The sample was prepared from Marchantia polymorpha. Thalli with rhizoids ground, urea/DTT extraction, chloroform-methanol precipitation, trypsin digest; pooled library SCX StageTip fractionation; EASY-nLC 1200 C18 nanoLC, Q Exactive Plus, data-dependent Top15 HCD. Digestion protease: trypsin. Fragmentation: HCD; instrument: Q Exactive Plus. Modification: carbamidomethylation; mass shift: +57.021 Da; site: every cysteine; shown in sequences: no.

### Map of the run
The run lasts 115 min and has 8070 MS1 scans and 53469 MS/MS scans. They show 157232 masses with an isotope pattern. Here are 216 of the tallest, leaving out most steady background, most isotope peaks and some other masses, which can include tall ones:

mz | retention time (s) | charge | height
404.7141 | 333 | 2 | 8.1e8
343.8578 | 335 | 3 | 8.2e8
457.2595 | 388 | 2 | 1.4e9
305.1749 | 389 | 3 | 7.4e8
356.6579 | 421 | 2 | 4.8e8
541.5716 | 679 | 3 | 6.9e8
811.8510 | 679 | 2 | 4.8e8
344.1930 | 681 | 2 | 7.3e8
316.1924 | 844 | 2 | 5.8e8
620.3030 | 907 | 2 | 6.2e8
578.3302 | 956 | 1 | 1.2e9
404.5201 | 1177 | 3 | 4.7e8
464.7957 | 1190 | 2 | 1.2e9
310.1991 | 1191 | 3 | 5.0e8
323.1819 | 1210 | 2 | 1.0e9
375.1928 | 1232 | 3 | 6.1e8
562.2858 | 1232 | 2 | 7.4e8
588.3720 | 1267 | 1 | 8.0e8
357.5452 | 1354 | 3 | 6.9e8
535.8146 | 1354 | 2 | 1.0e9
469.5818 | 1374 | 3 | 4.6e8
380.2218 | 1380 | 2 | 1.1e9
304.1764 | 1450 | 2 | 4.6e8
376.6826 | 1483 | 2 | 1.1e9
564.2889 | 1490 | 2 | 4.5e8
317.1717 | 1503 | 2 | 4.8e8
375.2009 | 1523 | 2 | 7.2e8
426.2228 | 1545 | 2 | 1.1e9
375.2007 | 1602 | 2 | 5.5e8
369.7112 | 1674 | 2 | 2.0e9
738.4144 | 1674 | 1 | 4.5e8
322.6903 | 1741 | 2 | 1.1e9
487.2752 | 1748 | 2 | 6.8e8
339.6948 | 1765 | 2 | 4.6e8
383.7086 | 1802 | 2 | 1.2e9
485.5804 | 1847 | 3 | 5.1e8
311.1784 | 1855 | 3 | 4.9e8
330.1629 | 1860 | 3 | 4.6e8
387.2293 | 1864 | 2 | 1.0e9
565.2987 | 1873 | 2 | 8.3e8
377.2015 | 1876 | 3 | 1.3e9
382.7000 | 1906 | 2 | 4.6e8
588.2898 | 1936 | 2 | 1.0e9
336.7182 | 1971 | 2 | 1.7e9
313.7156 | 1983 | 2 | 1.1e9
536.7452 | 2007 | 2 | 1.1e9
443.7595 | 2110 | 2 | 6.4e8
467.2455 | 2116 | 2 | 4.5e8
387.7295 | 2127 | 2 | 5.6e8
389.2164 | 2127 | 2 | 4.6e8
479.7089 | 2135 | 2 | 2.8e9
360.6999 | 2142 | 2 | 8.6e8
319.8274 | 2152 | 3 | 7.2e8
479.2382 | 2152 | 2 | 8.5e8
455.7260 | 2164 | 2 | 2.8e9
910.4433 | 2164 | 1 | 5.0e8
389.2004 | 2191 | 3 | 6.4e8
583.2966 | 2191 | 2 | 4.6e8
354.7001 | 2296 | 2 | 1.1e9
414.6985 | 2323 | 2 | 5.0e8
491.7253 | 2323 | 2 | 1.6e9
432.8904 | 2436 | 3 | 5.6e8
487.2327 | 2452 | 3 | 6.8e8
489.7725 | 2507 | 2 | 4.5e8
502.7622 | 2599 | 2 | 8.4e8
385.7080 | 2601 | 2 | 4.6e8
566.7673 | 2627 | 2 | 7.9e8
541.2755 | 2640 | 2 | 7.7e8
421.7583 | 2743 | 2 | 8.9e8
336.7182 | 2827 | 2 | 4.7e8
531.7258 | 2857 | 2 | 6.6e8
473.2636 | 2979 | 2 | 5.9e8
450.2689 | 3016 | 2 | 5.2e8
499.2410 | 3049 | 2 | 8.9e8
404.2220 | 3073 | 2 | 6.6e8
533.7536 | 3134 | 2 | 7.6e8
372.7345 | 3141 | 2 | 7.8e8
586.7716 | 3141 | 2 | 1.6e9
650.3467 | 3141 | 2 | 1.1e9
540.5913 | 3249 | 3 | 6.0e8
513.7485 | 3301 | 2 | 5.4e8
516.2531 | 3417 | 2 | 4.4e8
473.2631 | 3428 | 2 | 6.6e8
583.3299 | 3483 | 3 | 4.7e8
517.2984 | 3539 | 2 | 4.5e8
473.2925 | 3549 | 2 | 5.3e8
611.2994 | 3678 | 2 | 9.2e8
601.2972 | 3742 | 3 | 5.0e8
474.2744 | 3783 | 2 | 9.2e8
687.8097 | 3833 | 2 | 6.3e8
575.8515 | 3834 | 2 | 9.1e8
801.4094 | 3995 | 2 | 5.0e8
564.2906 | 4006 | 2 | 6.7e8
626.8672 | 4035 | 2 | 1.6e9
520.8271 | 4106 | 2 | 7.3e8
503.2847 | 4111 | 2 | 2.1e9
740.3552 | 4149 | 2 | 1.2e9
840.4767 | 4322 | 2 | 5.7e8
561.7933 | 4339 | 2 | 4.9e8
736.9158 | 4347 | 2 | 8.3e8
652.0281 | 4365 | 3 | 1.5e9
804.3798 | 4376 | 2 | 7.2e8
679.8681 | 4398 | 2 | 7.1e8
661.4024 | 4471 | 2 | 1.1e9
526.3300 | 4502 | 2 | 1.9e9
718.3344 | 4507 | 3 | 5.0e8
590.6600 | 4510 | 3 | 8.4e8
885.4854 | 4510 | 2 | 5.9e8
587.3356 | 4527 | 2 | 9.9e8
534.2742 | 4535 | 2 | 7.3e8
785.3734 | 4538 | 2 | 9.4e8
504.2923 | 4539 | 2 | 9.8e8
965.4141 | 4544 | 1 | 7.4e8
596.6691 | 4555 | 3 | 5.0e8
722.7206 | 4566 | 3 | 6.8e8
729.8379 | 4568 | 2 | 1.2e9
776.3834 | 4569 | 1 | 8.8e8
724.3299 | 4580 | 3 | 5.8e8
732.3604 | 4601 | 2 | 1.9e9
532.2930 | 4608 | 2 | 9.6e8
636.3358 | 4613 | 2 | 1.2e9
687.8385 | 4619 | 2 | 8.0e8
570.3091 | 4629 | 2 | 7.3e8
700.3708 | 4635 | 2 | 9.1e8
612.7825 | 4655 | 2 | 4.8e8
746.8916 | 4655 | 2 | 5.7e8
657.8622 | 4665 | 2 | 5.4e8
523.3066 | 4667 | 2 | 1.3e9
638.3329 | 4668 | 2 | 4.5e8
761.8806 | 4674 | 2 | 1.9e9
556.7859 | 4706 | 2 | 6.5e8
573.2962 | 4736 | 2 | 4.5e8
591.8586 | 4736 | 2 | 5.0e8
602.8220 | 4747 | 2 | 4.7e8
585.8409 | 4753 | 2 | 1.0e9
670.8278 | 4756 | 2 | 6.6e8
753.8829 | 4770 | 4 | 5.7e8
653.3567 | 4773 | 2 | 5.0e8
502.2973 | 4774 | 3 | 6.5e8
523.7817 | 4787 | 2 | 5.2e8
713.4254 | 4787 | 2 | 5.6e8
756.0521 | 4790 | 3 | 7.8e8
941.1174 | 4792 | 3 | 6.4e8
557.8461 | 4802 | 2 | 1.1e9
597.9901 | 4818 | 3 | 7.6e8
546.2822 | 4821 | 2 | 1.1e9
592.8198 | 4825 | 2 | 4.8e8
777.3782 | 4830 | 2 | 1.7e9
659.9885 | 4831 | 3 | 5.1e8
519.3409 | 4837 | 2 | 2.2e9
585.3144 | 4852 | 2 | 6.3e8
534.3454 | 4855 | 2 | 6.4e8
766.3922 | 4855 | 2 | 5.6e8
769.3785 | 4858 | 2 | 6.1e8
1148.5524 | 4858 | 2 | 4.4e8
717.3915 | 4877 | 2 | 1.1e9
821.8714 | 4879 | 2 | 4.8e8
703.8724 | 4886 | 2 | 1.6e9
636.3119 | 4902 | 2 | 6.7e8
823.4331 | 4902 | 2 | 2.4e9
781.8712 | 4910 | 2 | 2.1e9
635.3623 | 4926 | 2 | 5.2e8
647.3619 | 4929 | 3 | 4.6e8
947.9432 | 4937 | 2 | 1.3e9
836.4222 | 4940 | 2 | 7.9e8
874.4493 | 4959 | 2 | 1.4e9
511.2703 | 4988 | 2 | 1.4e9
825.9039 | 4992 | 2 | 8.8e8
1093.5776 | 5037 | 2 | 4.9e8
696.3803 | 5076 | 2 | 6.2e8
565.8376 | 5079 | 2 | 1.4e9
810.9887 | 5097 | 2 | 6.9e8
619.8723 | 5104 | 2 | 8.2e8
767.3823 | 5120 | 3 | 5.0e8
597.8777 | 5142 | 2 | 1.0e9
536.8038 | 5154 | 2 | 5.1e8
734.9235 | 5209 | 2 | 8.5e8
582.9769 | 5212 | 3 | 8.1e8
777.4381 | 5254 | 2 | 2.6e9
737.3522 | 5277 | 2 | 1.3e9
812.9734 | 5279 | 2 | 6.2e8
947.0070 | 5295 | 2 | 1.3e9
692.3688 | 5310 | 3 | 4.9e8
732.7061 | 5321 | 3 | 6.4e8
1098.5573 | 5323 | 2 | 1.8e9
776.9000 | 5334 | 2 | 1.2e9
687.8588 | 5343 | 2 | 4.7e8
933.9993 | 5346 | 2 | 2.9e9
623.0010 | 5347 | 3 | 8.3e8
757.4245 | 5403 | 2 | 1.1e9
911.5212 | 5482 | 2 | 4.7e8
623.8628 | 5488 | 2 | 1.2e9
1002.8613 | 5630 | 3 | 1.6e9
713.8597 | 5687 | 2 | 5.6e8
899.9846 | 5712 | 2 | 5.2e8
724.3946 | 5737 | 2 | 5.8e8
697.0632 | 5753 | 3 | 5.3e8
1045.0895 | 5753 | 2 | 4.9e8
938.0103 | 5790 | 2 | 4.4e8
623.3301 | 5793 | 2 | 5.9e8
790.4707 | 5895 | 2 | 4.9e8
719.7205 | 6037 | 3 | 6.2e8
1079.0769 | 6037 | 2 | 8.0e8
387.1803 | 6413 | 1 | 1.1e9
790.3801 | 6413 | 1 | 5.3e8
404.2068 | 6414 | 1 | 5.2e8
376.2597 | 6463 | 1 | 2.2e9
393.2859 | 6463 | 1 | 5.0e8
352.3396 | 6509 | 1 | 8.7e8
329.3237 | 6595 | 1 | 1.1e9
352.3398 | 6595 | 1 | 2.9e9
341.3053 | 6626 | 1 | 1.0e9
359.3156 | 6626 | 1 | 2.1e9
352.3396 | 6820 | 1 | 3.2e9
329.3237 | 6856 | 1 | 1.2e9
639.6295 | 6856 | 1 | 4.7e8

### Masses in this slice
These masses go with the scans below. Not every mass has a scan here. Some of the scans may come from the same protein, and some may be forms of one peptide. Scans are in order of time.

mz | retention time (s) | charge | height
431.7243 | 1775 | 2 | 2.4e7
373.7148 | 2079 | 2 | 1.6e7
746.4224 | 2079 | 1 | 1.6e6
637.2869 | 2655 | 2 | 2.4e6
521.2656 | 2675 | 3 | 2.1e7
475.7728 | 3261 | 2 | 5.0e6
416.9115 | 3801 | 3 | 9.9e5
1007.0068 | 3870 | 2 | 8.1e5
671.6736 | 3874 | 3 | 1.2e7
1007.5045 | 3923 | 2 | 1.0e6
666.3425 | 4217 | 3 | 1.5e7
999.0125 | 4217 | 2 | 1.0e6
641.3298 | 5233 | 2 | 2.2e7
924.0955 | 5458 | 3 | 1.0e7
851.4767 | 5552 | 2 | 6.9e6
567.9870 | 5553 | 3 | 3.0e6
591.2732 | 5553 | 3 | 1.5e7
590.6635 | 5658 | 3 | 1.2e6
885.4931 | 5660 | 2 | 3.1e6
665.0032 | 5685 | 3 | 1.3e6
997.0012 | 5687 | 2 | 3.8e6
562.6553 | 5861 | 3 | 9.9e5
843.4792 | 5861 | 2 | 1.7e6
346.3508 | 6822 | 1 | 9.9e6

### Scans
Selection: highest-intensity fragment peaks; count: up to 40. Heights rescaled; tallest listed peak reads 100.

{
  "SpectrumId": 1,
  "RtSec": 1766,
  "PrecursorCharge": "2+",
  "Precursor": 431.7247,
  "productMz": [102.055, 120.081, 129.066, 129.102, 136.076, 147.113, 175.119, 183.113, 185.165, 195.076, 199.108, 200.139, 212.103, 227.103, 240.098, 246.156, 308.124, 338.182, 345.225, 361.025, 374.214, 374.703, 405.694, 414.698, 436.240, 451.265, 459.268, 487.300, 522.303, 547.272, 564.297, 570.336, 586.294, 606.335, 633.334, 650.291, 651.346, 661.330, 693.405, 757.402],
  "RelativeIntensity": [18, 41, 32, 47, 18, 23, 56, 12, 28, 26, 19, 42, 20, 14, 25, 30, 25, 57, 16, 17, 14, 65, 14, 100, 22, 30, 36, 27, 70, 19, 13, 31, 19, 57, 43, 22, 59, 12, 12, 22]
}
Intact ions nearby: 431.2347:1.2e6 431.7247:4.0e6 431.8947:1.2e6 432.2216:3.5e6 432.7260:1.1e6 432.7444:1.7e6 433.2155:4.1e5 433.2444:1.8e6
Explained peaks:
mz,ion
102.055,imm(E)
136.076,imm(Y)
175.119,y1
195.076,b2-NH3
212.103,b2
338.182,y2
374.703,y6^2
451.265,y3
522.303,y4
633.334,y5-H2O
651.346,y5
Best match: NPEALYR (99%)
From: 4-hydroxy-3-methylbut-2-en-1-yl diphosphate synthase (ferredoxin), chloroplastic (AXG93_4874s1380, A0A176WGN2)

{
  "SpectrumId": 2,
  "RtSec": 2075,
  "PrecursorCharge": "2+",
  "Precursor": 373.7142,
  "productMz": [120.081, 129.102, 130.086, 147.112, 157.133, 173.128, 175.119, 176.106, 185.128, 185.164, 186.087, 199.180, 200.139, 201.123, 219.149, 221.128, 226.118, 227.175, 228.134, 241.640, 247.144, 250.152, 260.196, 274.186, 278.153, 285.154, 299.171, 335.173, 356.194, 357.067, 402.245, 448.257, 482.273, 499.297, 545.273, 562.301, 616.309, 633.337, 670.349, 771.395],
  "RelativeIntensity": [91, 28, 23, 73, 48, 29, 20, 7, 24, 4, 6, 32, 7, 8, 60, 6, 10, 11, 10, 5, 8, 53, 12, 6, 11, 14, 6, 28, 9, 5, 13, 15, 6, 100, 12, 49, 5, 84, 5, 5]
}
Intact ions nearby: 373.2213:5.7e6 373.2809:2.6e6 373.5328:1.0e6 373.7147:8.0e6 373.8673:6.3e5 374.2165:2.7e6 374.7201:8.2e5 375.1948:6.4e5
Explained peaks:
mz,ion
129.102,y1-H2O
130.086,y1-NH3
147.112,y1
157.133,a2
185.128,b2
278.153,y2
285.154,internal NLG
299.171,b3
335.173,y3
356.194,internal ANLG
448.257,y4
545.273,y5-NH3
562.301,y5
616.309,y6-NH3
633.337,y6
Best match: LANLGMK (99%)
From: 4-hydroxy-3-methylbut-2-en-1-yl diphosphate synthase (ferredoxin), chloroplastic (AXG93_4874s1380, A0A176WGN2)

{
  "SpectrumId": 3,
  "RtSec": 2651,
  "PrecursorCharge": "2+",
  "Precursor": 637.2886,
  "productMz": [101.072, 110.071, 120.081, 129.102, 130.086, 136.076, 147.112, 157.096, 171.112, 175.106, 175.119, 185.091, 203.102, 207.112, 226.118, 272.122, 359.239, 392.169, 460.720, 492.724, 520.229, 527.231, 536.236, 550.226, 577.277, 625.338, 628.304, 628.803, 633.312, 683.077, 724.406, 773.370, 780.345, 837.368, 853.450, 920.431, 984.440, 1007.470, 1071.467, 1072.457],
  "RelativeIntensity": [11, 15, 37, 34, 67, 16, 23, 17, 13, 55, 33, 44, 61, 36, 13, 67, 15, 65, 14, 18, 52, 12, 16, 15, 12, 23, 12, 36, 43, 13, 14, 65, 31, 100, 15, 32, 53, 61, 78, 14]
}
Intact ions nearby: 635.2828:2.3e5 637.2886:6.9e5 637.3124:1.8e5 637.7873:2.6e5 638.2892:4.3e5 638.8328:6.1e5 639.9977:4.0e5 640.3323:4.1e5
Explained peaks:
mz,ion
101.072,imm(Q)
120.081,imm(F)
175.106,a2
175.119,y1
185.091,b2-H2O
203.102,b2
272.122,b3-H2O
392.169,y3
460.720,y8-CH4SO^2
492.724,y8^2
520.229,y4
527.231,y9-H2O^2
536.236,y9^2
633.312,y5
773.370,y7-CH4SO
780.345,y6
837.368,y7
984.440,y8
1007.470,y9-CH4SO
1071.467,y9
Best match: TTSFGM(ox)LQGCR (99%)
From: 4-hydroxy-3-methylbut-2-en-1-yl diphosphate synthase (ferredoxin), chloroplastic (AXG93_4874s1380, A0A176WGN2)

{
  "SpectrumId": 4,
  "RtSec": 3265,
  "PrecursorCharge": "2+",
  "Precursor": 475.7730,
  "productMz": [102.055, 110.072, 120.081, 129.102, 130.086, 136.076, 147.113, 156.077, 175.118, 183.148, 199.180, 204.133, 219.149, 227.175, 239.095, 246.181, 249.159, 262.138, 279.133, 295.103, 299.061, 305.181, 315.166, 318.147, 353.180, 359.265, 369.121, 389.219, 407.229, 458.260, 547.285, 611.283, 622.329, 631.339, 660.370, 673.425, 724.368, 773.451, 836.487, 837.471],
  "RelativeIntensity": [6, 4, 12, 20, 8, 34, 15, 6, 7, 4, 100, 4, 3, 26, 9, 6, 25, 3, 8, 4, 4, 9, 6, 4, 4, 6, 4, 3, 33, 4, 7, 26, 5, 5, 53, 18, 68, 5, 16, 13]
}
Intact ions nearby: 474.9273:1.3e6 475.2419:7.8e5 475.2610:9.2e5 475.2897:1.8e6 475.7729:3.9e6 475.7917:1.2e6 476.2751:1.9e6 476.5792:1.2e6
Explained peaks:
mz,ion
129.102,y1-H2O
130.086,y1-NH3
136.076,imm(Y)
147.113,y1
199.180,a2
227.175,b2
318.147,internal IGM(ox)
389.219,y3-H2O
407.229,y3
547.285,y5-CH4SO
611.283,y5
660.370,y6-CH4SO
724.368,y6
773.451,y7-CH4SO
Best match: LIIGM(ox)PYK (95%)
From: 4-hydroxy-3-methylbut-2-en-1-yl diphosphate synthase (ferredoxin), chloroplastic (AXG93_4874s1380, A0A176WGN2)

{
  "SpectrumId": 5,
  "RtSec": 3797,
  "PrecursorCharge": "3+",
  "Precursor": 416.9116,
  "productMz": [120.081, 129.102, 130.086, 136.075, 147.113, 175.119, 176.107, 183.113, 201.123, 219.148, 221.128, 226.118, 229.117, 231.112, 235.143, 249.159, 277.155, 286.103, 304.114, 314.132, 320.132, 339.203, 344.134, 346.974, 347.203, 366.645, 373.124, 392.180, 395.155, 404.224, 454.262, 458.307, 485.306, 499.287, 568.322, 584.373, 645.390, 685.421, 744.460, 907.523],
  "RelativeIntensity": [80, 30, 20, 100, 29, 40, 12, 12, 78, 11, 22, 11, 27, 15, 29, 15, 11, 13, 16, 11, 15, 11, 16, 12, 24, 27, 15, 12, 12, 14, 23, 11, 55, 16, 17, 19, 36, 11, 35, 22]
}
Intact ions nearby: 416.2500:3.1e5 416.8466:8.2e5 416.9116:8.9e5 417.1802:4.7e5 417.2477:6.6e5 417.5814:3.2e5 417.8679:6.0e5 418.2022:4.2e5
Explained peaks:
mz,ion
129.102,y1-H2O
130.086,y1-NH3
136.075,imm(Y)
147.113,y1
201.123,a2
229.117,b2
392.180,internal DLY
454.262,y8^2
568.322,y10^2
645.390,y6
744.460,y7
907.523,y8
Best match: IDLYVGKDVVK (99%)
From: 4-hydroxy-3-methylbut-2-en-1-yl diphosphate synthase (ferredoxin), chloroplastic (AXG93_4874s1380, A0A176WGN2)

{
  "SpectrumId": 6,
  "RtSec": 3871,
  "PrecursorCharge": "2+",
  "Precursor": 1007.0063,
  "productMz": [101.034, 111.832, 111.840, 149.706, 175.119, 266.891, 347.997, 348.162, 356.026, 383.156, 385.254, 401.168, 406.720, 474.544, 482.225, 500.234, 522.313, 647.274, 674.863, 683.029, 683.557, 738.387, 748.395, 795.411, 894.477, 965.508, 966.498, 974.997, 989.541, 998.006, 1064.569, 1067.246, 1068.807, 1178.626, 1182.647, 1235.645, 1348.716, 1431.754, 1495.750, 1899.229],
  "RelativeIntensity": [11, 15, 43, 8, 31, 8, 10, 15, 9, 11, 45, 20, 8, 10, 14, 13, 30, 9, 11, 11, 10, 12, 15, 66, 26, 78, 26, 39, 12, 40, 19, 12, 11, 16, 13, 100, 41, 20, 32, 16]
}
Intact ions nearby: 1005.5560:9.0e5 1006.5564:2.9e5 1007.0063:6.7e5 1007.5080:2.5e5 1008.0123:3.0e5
Explained peaks:
mz,ion
175.119,y1
385.254,y3
401.168,b4-H2O
500.234,b5-H2O
522.313,y4
647.274,b6-H2O
674.863,y13^2
738.387,y6
748.395,y14^2
795.411,y7
894.477,y8
965.508,y9
998.006,prec-H2O^2
1064.569,y10
1178.626,y11
1235.645,y12
1348.716,y13
1495.750,y14
Best match: ETSTVM(ox)IGNVAVGSEHPIR (99%)
From: 4-hydroxy-3-methylbut-2-en-1-yl diphosphate synthase (ferredoxin), chloroplastic (AXG93_4874s1380, A0A176WGN2)

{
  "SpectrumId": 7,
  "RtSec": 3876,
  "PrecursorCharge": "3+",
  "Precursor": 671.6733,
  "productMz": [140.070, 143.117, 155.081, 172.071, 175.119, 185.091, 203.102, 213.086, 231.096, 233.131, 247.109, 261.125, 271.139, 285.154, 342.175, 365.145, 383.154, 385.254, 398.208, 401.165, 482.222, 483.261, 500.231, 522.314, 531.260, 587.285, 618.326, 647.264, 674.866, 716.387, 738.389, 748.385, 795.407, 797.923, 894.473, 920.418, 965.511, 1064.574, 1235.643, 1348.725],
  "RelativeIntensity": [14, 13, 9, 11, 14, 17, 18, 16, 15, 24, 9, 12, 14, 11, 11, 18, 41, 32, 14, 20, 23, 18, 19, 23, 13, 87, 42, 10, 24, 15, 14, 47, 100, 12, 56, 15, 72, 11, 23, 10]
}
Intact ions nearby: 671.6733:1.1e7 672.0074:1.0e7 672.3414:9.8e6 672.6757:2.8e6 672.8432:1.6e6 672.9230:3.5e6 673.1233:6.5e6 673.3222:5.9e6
The same neutral mass as scan 6, in a different charge state and at about the same time. Recurring here: that scan's y7, y8, y9, y10, y12, y13, y13^2 and y14^2.
Explained peaks:
mz,ion
172.071,internal GN
175.119,y1
203.102,a2
213.086,b2-H2O
231.096,b2
233.131,internal M(ox)I-CO
247.109,internal VM(ox)
261.125,internal M(ox)I
271.139,internal GNV
285.154,internal IGN
342.175,internal GNVA
385.254,y3
398.208,y7^2
401.165,b4-H2O
483.261,y9^2
500.231,b5-H2O
522.314,y4
618.326,y12^2
647.264,b6-H2O
674.866,y13^2
716.387,y14-CH4SO^2
738.389,y6
748.385,y14^2
795.407,y7
797.923,y15^2
894.473,y8
965.511,y9
1064.574,y10
1235.643,y12
1348.725,y13
Best match: ETSTVM(ox)IGNVAVGSEHPIR (99%)
From: 4-hydroxy-3-methylbut-2-en-1-yl diphosphate synthase (ferredoxin), chloroplastic (AXG93_4874s1380, A0A176WGN2)

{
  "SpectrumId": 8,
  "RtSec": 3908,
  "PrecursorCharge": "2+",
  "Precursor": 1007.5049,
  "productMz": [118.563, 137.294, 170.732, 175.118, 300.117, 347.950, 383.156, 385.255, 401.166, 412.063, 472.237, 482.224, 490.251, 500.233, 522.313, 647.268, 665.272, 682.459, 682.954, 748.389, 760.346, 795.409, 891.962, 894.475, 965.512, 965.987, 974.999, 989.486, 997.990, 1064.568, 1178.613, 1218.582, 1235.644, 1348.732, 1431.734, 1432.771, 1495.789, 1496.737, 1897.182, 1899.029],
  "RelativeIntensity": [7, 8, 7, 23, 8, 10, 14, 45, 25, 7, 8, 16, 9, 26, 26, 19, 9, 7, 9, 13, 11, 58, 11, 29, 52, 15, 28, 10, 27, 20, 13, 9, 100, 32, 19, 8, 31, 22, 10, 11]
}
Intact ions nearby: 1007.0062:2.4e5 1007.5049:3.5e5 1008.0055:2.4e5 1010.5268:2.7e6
Explained peaks:
mz,ion
175.118,y1
300.117,b3-H2O
385.255,y3
401.166,b4-H2O
500.233,b5-H2O
522.313,y4
647.268,b6-H2O
665.272,b6
748.389,y14^2
760.346,b7-H2O
795.409,y7
891.962,y17^2
894.475,y8
965.512,y9
974.999,prec-CH4SO^2
997.990,prec-H2O^2
1064.568,y10
1178.613,y11
1218.582,b12
1235.644,y12
1348.732,y13
1495.789,y14
Best match: ETSTVM(ox)IGNVAVGSEHPIR as its M+1 isotope (99%)
From: 4-hydroxy-3-methylbut-2-en-1-yl diphosphate synthase (ferredoxin), chloroplastic (AXG93_4874s1380, A0A176WGN2)

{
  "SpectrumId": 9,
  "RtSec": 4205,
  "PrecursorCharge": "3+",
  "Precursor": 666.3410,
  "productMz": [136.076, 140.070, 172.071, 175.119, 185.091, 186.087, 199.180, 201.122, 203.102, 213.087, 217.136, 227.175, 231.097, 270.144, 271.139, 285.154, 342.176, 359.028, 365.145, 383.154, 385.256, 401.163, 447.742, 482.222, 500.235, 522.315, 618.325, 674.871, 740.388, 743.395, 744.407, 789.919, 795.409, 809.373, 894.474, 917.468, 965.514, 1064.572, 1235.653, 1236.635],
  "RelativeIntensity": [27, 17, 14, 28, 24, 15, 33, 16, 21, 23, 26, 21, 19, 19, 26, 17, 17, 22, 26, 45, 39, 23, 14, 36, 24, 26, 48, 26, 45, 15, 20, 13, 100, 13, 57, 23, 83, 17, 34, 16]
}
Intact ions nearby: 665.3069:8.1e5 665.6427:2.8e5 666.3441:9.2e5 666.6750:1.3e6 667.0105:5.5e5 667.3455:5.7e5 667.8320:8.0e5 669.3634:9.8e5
Against scan 6, the neutral mass is about 16.00 Da lighter. The peaks in common include scan 6's y3, y4, y7, y8, y9, y10, y12 and y13^2. Shifted by that mass, divided by the ion's charge: scan 6's y14^2 to 740.388.
Explained peaks:
mz,ion
172.071,internal GN
175.119,y1
201.122,internal TV
203.102,a2
213.087,b2-H2O
231.097,b2
271.139,internal GNV
285.154,internal IGN
342.176,internal GNVA
385.256,y3
401.163,b4-H2O
447.742,y8^2
500.235,b5-H2O
522.315,y4
618.325,y12^2
674.871,y13^2
740.388,y14^2
789.919,y15^2
795.409,y7
894.474,y8
965.514,y9
1064.572,y10
1235.653,y12
Best match: ETSTVMIGNVAVGSEHPIR (99%)
From: 4-hydroxy-3-methylbut-2-en-1-yl diphosphate synthase (ferredoxin), chloroplastic (AXG93_4874s1380, A0A176WGN2)

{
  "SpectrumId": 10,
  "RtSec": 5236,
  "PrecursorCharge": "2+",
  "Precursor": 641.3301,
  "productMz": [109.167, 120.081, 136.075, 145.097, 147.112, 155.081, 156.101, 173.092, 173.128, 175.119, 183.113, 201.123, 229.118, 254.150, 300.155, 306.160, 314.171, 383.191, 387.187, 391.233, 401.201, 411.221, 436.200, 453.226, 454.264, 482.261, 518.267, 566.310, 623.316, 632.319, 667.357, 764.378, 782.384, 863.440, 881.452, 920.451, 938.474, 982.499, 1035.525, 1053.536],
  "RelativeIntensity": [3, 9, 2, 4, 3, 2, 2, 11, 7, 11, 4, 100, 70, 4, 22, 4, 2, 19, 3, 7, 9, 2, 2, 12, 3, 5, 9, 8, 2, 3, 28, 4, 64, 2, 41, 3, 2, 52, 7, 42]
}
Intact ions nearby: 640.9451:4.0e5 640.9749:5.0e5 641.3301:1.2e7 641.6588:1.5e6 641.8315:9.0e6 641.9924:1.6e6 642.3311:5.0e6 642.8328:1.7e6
Explained peaks:
mz,ion
120.081,imm(F)
145.097,internal AT-CO
155.081,internal AT-H2O
173.092,internal AT
175.119,y1
201.123,a2
229.118,b2
300.155,b3
306.160,y2
383.191,b4-H2O
387.187,internal ATVD
401.201,b4
436.200,y3-NH3
453.226,y3
482.261,b5-H2O
518.267,y9-H2O^2
566.310,y4
632.319,prec-H2O^2
667.357,y5
764.378,y6-H2O
782.384,y6
863.440,y7-H2O
881.452,y7
982.499,y8
1035.525,y9-H2O
1053.536,y9
Best match: DLATVDTIFMR (99%)
From: 4-hydroxy-3-methylbut-2-en-1-yl diphosphate synthase (ferredoxin), chloroplastic (AXG93_4874s1380, A0A176WGN2)

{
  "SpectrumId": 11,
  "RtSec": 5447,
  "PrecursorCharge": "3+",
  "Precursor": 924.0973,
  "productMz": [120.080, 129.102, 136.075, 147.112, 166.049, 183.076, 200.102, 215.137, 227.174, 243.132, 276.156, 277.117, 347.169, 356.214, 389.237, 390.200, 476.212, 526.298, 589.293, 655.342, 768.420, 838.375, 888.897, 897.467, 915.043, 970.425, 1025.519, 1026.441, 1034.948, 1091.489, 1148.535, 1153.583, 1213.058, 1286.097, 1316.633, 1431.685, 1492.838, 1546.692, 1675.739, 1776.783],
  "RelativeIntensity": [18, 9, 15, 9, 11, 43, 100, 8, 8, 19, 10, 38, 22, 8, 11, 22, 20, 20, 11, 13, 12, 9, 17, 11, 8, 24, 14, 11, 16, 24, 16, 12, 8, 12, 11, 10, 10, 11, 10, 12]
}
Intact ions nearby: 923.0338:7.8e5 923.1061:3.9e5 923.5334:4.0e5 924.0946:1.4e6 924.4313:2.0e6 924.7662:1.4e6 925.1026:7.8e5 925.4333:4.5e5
Explained peaks:
mz,ion
120.080,imm(F)
129.102,y1-H2O
136.075,imm(Y)
147.112,y1
183.076,b2-NH3
200.102,b2
215.137,internal EI-CO
227.174,internal IL
243.132,internal EI
276.156,y2
277.117,internal FE
347.169,b3
356.214,internal EIL
389.237,y3
390.200,internal FEI
476.212,b4
526.298,y4
589.293,b5
655.342,y5
768.420,y6
838.375,y13^2
888.897,y14^2
897.467,y7
970.425,y15^2
1025.519,y8
1026.441,y16-NH3^2
1034.948,y16^2
1091.489,y17^2
1153.583,y9
1286.097,y20^2
1316.633,y10
1431.685,y11
1546.692,y12
1675.739,y13
1776.783,y14
Best match: AQFEILEYTEDDYQQELEHIEK (99%)
From: 4-hydroxy-3-methylbut-2-en-1-yl diphosphate synthase (ferredoxin), chloroplastic (AXG93_4874s1380, A0A176WGN2)

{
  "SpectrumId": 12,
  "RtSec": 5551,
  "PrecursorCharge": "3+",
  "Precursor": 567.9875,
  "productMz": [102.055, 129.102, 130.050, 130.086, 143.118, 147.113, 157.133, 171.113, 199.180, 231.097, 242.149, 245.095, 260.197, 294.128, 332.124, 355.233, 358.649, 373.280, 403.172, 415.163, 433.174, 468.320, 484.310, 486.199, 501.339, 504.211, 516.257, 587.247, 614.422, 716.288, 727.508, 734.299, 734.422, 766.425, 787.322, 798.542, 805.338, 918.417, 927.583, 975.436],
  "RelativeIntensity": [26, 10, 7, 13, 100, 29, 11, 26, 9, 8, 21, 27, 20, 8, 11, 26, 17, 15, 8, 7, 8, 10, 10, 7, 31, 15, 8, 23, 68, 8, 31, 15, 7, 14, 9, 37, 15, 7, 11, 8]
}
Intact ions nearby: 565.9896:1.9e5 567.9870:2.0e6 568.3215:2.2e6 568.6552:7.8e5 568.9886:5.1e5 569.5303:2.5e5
Explained peaks:
mz,ion
102.055,imm(E)
129.102,y1-H2O
130.086,y1-NH3
143.118,a2
147.113,y1
171.113,b2
231.097,internal TE
242.149,internal IQ
245.095,internal PM(ox)
260.197,y2
332.124,internal PM(ox)S
355.233,internal LIQ
373.280,y3
433.174,internal PM(ox)ST
468.320,internal LIQL
484.310,y4-NH3
501.339,y4
504.211,internal PM(ox)STA
614.422,y5
727.508,y6
734.422,y14-CH4SO^2
766.425,y14^2
798.542,y7
927.583,y8
975.436,b10
Best match: GIPM(ox)STATEALIQLIK (99%)
From: 4-hydroxy-3-methylbut-2-en-1-yl diphosphate synthase (ferredoxin), chloroplastic (AXG93_4874s1380, A0A176WGN2)

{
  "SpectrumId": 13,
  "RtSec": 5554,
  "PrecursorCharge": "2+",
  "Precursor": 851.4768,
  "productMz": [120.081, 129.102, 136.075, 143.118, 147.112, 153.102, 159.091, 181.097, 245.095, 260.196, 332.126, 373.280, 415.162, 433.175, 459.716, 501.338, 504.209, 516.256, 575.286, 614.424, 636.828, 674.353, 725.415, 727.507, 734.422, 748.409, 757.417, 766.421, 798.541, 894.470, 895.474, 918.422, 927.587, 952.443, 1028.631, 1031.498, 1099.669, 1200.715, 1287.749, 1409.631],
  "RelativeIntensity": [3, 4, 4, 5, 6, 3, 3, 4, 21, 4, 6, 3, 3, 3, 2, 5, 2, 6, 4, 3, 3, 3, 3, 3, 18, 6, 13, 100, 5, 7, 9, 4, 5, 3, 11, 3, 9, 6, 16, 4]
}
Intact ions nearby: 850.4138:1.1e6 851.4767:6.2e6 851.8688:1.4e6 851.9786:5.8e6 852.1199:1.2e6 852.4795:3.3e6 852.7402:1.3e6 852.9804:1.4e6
The same neutral mass as scan 12, in a different charge state and at about the same time. Shared peaks include scan 12's y2, y3, y4, y5, y6, y7, y8 and y14^2.
Explained peaks:
mz,ion
129.102,y1-H2O
143.118,a2
147.112,y1
153.102,b2-H2O
245.095,internal PM(ox)
260.196,y2
332.126,internal PM(ox)S
373.280,y3
433.175,internal PM(ox)ST
501.338,y4
504.209,internal PM(ox)STA
614.424,y5
727.507,y6
734.422,y14-CH4SO^2
757.417,y14-H2O^2
766.421,y14^2
798.541,y7
927.587,y8
1028.631,y9
1099.669,y10
1200.715,y11
1287.749,y12
Best match: GIPM(ox)STATEALIQLIK (99%)
From: 4-hydroxy-3-methylbut-2-en-1-yl diphosphate synthase (ferredoxin), chloroplastic (AXG93_4874s1380, A0A176WGN2)

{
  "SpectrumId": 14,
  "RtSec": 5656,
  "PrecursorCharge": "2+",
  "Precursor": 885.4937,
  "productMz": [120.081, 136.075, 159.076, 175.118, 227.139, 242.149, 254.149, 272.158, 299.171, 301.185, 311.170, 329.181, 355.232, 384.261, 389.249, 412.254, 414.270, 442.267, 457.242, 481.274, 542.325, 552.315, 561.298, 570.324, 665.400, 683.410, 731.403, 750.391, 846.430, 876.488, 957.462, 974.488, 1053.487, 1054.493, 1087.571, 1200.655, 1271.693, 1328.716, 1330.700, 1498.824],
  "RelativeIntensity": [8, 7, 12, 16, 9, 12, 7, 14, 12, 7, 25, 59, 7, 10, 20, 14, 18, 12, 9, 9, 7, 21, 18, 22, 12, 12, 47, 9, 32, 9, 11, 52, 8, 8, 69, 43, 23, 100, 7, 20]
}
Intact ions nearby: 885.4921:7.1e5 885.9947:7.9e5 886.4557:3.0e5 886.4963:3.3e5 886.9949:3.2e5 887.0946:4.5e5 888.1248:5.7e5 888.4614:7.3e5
Explained peaks:
mz,ion
159.076,b2
175.118,y1
242.149,internal LQ
254.149,b3-H2O
272.158,b3
299.171,internal GIGA
301.185,a4
311.170,b4-H2O
329.181,b4
355.232,internal LLQ
389.249,y3
414.270,a5
442.267,b5
481.274,b6-H2O
542.325,a7
552.315,b7-H2O
561.298,y5
570.324,b7
665.400,b8-H2O
683.410,b8
731.403,y7
846.430,y8
876.488,prec-H2O^2
957.462,y9-NH3
974.488,y9
1087.571,y10
1200.655,y11
1271.693,y12
1328.716,y13
1498.824,y15
Best match: SAIGIGALLQDGLGDTIR (99%)
From: 4-hydroxy-3-methylbut-2-en-1-yl diphosphate synthase (ferredoxin), chloroplastic (AXG93_4874s1380, A0A176WGN2)

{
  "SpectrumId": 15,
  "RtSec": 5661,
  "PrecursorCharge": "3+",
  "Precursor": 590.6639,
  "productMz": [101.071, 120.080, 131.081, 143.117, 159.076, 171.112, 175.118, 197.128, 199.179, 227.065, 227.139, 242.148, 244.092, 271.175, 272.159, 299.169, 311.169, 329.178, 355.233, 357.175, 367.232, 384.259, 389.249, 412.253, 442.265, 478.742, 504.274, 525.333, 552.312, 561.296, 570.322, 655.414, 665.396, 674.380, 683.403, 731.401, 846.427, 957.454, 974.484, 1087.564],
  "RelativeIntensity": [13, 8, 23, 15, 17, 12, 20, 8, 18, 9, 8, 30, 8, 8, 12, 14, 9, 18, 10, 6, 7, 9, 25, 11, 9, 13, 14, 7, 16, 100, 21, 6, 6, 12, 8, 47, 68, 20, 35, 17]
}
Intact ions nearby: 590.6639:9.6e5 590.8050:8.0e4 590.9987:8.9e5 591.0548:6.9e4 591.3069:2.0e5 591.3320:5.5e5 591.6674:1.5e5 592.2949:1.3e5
The same neutral mass as scan 14, at another charge and at about the same time. The peaks in common include that scan's b8, y1, y3, y5, y7, y8, y9 and y10.
Explained peaks:
mz,ion
101.071,imm(Q)
131.081,a2
143.117,internal IG-CO
159.076,b2
171.112,internal IG
175.118,y1
242.148,internal LQ
244.092,internal QD
271.175,y2-NH3
272.159,b3
299.169,internal GIGA
311.169,b4-H2O
329.178,b4
355.233,internal LLQ
357.175,internal LQD
389.249,y3
442.265,b5
478.742,y9-H2O^2
504.274,y4
552.312,b7-H2O
561.296,y5
570.322,b7
655.414,a8
665.396,b8-H2O
674.380,y6
683.403,b8
731.401,y7
846.427,y8
957.454,y9-NH3
974.484,y9
1087.564,y10
Best match: SAIGIGALLQDGLGDTIR (99%)
From: 4-hydroxy-3-methylbut-2-en-1-yl diphosphate synthase (ferredoxin), chloroplastic (AXG93_4874s1380, A0A176WGN2)

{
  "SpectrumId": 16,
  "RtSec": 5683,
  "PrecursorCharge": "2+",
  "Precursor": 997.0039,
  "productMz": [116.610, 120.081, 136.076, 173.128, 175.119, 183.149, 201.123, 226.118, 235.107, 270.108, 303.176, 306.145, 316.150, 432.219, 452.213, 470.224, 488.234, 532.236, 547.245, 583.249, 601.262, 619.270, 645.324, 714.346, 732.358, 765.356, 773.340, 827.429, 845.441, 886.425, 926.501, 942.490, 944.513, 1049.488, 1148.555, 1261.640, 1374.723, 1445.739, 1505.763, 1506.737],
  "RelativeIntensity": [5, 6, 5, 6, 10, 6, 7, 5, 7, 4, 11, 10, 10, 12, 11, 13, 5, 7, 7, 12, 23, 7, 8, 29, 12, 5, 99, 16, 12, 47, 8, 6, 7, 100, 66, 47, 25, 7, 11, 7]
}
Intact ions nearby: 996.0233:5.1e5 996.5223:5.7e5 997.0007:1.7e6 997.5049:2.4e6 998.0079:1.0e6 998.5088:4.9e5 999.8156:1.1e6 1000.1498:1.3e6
Explained peaks:
mz,ion
136.076,imm(Y)
173.128,a2
175.119,y1
201.123,b2
303.176,y2
316.150,b3
432.219,y3
470.224,b5-H2O
488.234,b5
547.245,y4
601.262,b6-H2O
619.270,b6
714.346,b7-H2O
732.358,b7
773.340,y6
827.429,b8-H2O
845.441,b8
886.425,y7
926.501,b9-H2O
944.513,b9
1049.488,y8
1148.555,y9
1261.640,y10
1374.723,y11
1505.763,y12
Best match: SLDATMLLVYLPEDEQR (99%)
From: 4-hydroxy-3-methylbut-2-en-1-yl diphosphate synthase (ferredoxin), chloroplastic (AXG93_4874s1380, A0A176WGN2)

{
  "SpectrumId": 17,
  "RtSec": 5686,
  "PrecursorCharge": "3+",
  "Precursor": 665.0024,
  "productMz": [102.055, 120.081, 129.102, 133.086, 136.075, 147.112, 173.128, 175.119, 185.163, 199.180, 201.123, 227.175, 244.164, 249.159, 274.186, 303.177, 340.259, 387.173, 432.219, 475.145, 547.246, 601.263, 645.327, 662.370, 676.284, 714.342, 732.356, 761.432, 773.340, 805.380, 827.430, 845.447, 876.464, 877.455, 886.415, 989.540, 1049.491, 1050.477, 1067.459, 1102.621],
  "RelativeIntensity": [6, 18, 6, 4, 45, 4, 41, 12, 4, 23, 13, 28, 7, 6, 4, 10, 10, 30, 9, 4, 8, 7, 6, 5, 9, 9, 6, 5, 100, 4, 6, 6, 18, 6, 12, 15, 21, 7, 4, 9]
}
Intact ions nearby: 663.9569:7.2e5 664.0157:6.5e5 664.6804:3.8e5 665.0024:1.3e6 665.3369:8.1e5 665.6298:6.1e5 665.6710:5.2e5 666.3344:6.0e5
Same neutral mass as scan 16, in a different charge state and at about the same time. Shared peaks include scan 16's b8, y1, y2, y3, y4, y6, y7 and y8.
Explained peaks:
mz,ion
102.055,imm(E)
136.075,imm(Y)
173.128,a2
175.119,y1
199.180,internal LL-CO
201.123,b2
227.175,internal LL
303.177,y2
387.173,y6^2
432.219,y3
547.246,y4
601.263,b6-H2O
676.284,y5
714.342,b7-H2O
732.356,b7
773.340,y6
827.430,b8-H2O
845.447,b8
886.415,y7
1049.491,y8
Best match: SLDATMLLVYLPEDEQR (99%)
From: 4-hydroxy-3-methylbut-2-en-1-yl diphosphate synthase (ferredoxin), chloroplastic (AXG93_4874s1380, A0A176WGN2)

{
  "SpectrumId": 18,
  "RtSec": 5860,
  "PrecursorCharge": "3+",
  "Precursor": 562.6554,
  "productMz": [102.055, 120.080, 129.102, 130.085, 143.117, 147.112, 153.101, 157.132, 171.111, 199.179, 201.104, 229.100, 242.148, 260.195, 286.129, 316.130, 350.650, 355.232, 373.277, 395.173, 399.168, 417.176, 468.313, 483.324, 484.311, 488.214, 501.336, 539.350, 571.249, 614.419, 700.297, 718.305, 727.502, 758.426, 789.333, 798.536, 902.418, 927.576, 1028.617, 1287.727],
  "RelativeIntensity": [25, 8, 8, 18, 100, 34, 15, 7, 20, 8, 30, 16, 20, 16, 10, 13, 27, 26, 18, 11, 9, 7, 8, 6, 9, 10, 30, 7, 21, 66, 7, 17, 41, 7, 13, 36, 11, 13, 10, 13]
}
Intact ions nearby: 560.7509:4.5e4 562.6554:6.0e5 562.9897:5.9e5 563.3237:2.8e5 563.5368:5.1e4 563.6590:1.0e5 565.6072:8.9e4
Compared with scan 13, the neutral mass is about 15.99 Da lighter. Shared peaks include that scan's y3, y4, y5, y6, y7, y8, y9 and y12. Shifted by that mass, divided by the ion's charge: scan 13's y14^2 to 758.426.
Explained peaks:
mz,ion
102.055,imm(E)
129.102,y1-H2O
130.085,y1-NH3
143.117,a2
147.112,y1
153.101,b2-H2O
171.111,b2
201.104,internal PM-CO
229.100,internal PM
242.148,internal IQ
260.195,y2
316.130,internal PMS
355.232,internal LIQ
373.277,y3
417.176,internal PMST
468.313,internal LIQL
483.324,y4-H2O
484.311,y4-NH3
488.214,internal PMSTA
501.336,y4
614.419,y5
727.502,y6
758.426,y14^2
798.536,y7
927.576,y8
1028.617,y9
1287.727,y12
Best match: GIPMSTATEALIQLIK (99%)
From: 4-hydroxy-3-methylbut-2-en-1-yl diphosphate synthase (ferredoxin), chloroplastic (AXG93_4874s1380, A0A176WGN2)

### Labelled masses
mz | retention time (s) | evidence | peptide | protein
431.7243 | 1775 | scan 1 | NPEALYR | 4-hydroxy-3-methylbut-2-en-1-yl diphosphate synthase (ferredoxin), chloroplastic (A0A176WGN2)
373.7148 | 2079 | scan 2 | LANLGMK | 4-hydroxy-3-methylbut-2-en-1-yl diphosphate synthase (ferredoxin), chloroplastic (A0A176WGN2)
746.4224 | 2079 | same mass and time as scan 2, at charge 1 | LANLGMK | 4-hydroxy-3-methylbut-2-en-1-yl diphosphate synthase (ferredoxin), chloroplastic (A0A176WGN2)
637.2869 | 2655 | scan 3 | TTSFGM(ox)LQGCR | 4-hydroxy-3-methylbut-2-en-1-yl diphosphate synthase (ferredoxin), chloroplastic (A0A176WGN2)
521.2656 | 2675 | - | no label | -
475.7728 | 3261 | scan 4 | LIIGM(ox)PYK | 4-hydroxy-3-methylbut-2-en-1-yl diphosphate synthase (ferredoxin), chloroplastic (A0A176WGN2)
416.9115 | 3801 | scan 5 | IDLYVGKDVVK | 4-hydroxy-3-methylbut-2-en-1-yl diphosphate synthase (ferredoxin), chloroplastic (A0A176WGN2)
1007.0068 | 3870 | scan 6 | ETSTVM(ox)IGNVAVGSEHPIR | 4-hydroxy-3-methylbut-2-en-1-yl diphosphate synthase (ferredoxin), chloroplastic (A0A176WGN2)
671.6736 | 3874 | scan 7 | ETSTVM(ox)IGNVAVGSEHPIR | 4-hydroxy-3-methylbut-2-en-1-yl diphosphate synthase (ferredoxin), chloroplastic (A0A176WGN2)
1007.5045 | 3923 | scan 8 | ETSTVM(ox)IGNVAVGSEHPIR as its M+1 isotope | 4-hydroxy-3-methylbut-2-en-1-yl diphosphate synthase (ferredoxin), chloroplastic (A0A176WGN2)
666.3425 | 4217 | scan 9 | ETSTVMIGNVAVGSEHPIR | 4-hydroxy-3-methylbut-2-en-1-yl diphosphate synthase (ferredoxin), chloroplastic (A0A176WGN2)
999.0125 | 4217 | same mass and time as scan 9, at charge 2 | ETSTVMIGNVAVGSEHPIR | 4-hydroxy-3-methylbut-2-en-1-yl diphosphate synthase (ferredoxin), chloroplastic (A0A176WGN2)
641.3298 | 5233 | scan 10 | DLATVDTIFMR | 4-hydroxy-3-methylbut-2-en-1-yl diphosphate synthase (ferredoxin), chloroplastic (A0A176WGN2)
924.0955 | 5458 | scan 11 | AQFEILEYTEDDYQQELEHIEK | 4-hydroxy-3-methylbut-2-en-1-yl diphosphate synthase (ferredoxin), chloroplastic (A0A176WGN2)
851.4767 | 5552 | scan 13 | GIPM(ox)STATEALIQLIK | 4-hydroxy-3-methylbut-2-en-1-yl diphosphate synthase (ferredoxin), chloroplastic (A0A176WGN2)
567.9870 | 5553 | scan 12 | GIPM(ox)STATEALIQLIK | 4-hydroxy-3-methylbut-2-en-1-yl diphosphate synthase (ferredoxin), chloroplastic (A0A176WGN2)
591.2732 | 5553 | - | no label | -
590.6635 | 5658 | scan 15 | SAIGIGALLQDGLGDTIR | 4-hydroxy-3-methylbut-2-en-1-yl diphosphate synthase (ferredoxin), chloroplastic (A0A176WGN2)
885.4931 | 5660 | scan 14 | SAIGIGALLQDGLGDTIR | 4-hydroxy-3-methylbut-2-en-1-yl diphosphate synthase (ferredoxin), chloroplastic (A0A176WGN2)
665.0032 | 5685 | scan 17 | SLDATMLLVYLPEDEQR | 4-hydroxy-3-methylbut-2-en-1-yl diphosphate synthase (ferredoxin), chloroplastic (A0A176WGN2)
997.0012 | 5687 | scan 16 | SLDATMLLVYLPEDEQR | 4-hydroxy-3-methylbut-2-en-1-yl diphosphate synthase (ferredoxin), chloroplastic (A0A176WGN2)
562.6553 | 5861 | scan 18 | GIPMSTATEALIQLIK | 4-hydroxy-3-methylbut-2-en-1-yl diphosphate synthase (ferredoxin), chloroplastic (A0A176WGN2)
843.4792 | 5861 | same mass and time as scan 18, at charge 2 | GIPMSTATEALIQLIK | 4-hydroxy-3-methylbut-2-en-1-yl diphosphate synthase (ferredoxin), chloroplastic (A0A176WGN2)
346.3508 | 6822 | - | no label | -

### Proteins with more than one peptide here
- Scans 1, 2, 3, 4, 5, 6, 7, 8, 9, 10, 11, 12, 13, 14, 15, 16, 17 and 18: 11 peptides of 4-hydroxy-3-methylbut-2-en-1-yl diphosphate synthase (ferredoxin), chloroplastic (AXG93_4874s1380, A0A176WGN2). These scans cover residues 96-114, 206-227, 335-352, 369-375, 435-441, 447-465, 544-560, 632-642, 710-720 and 722-737 of its 750 residues.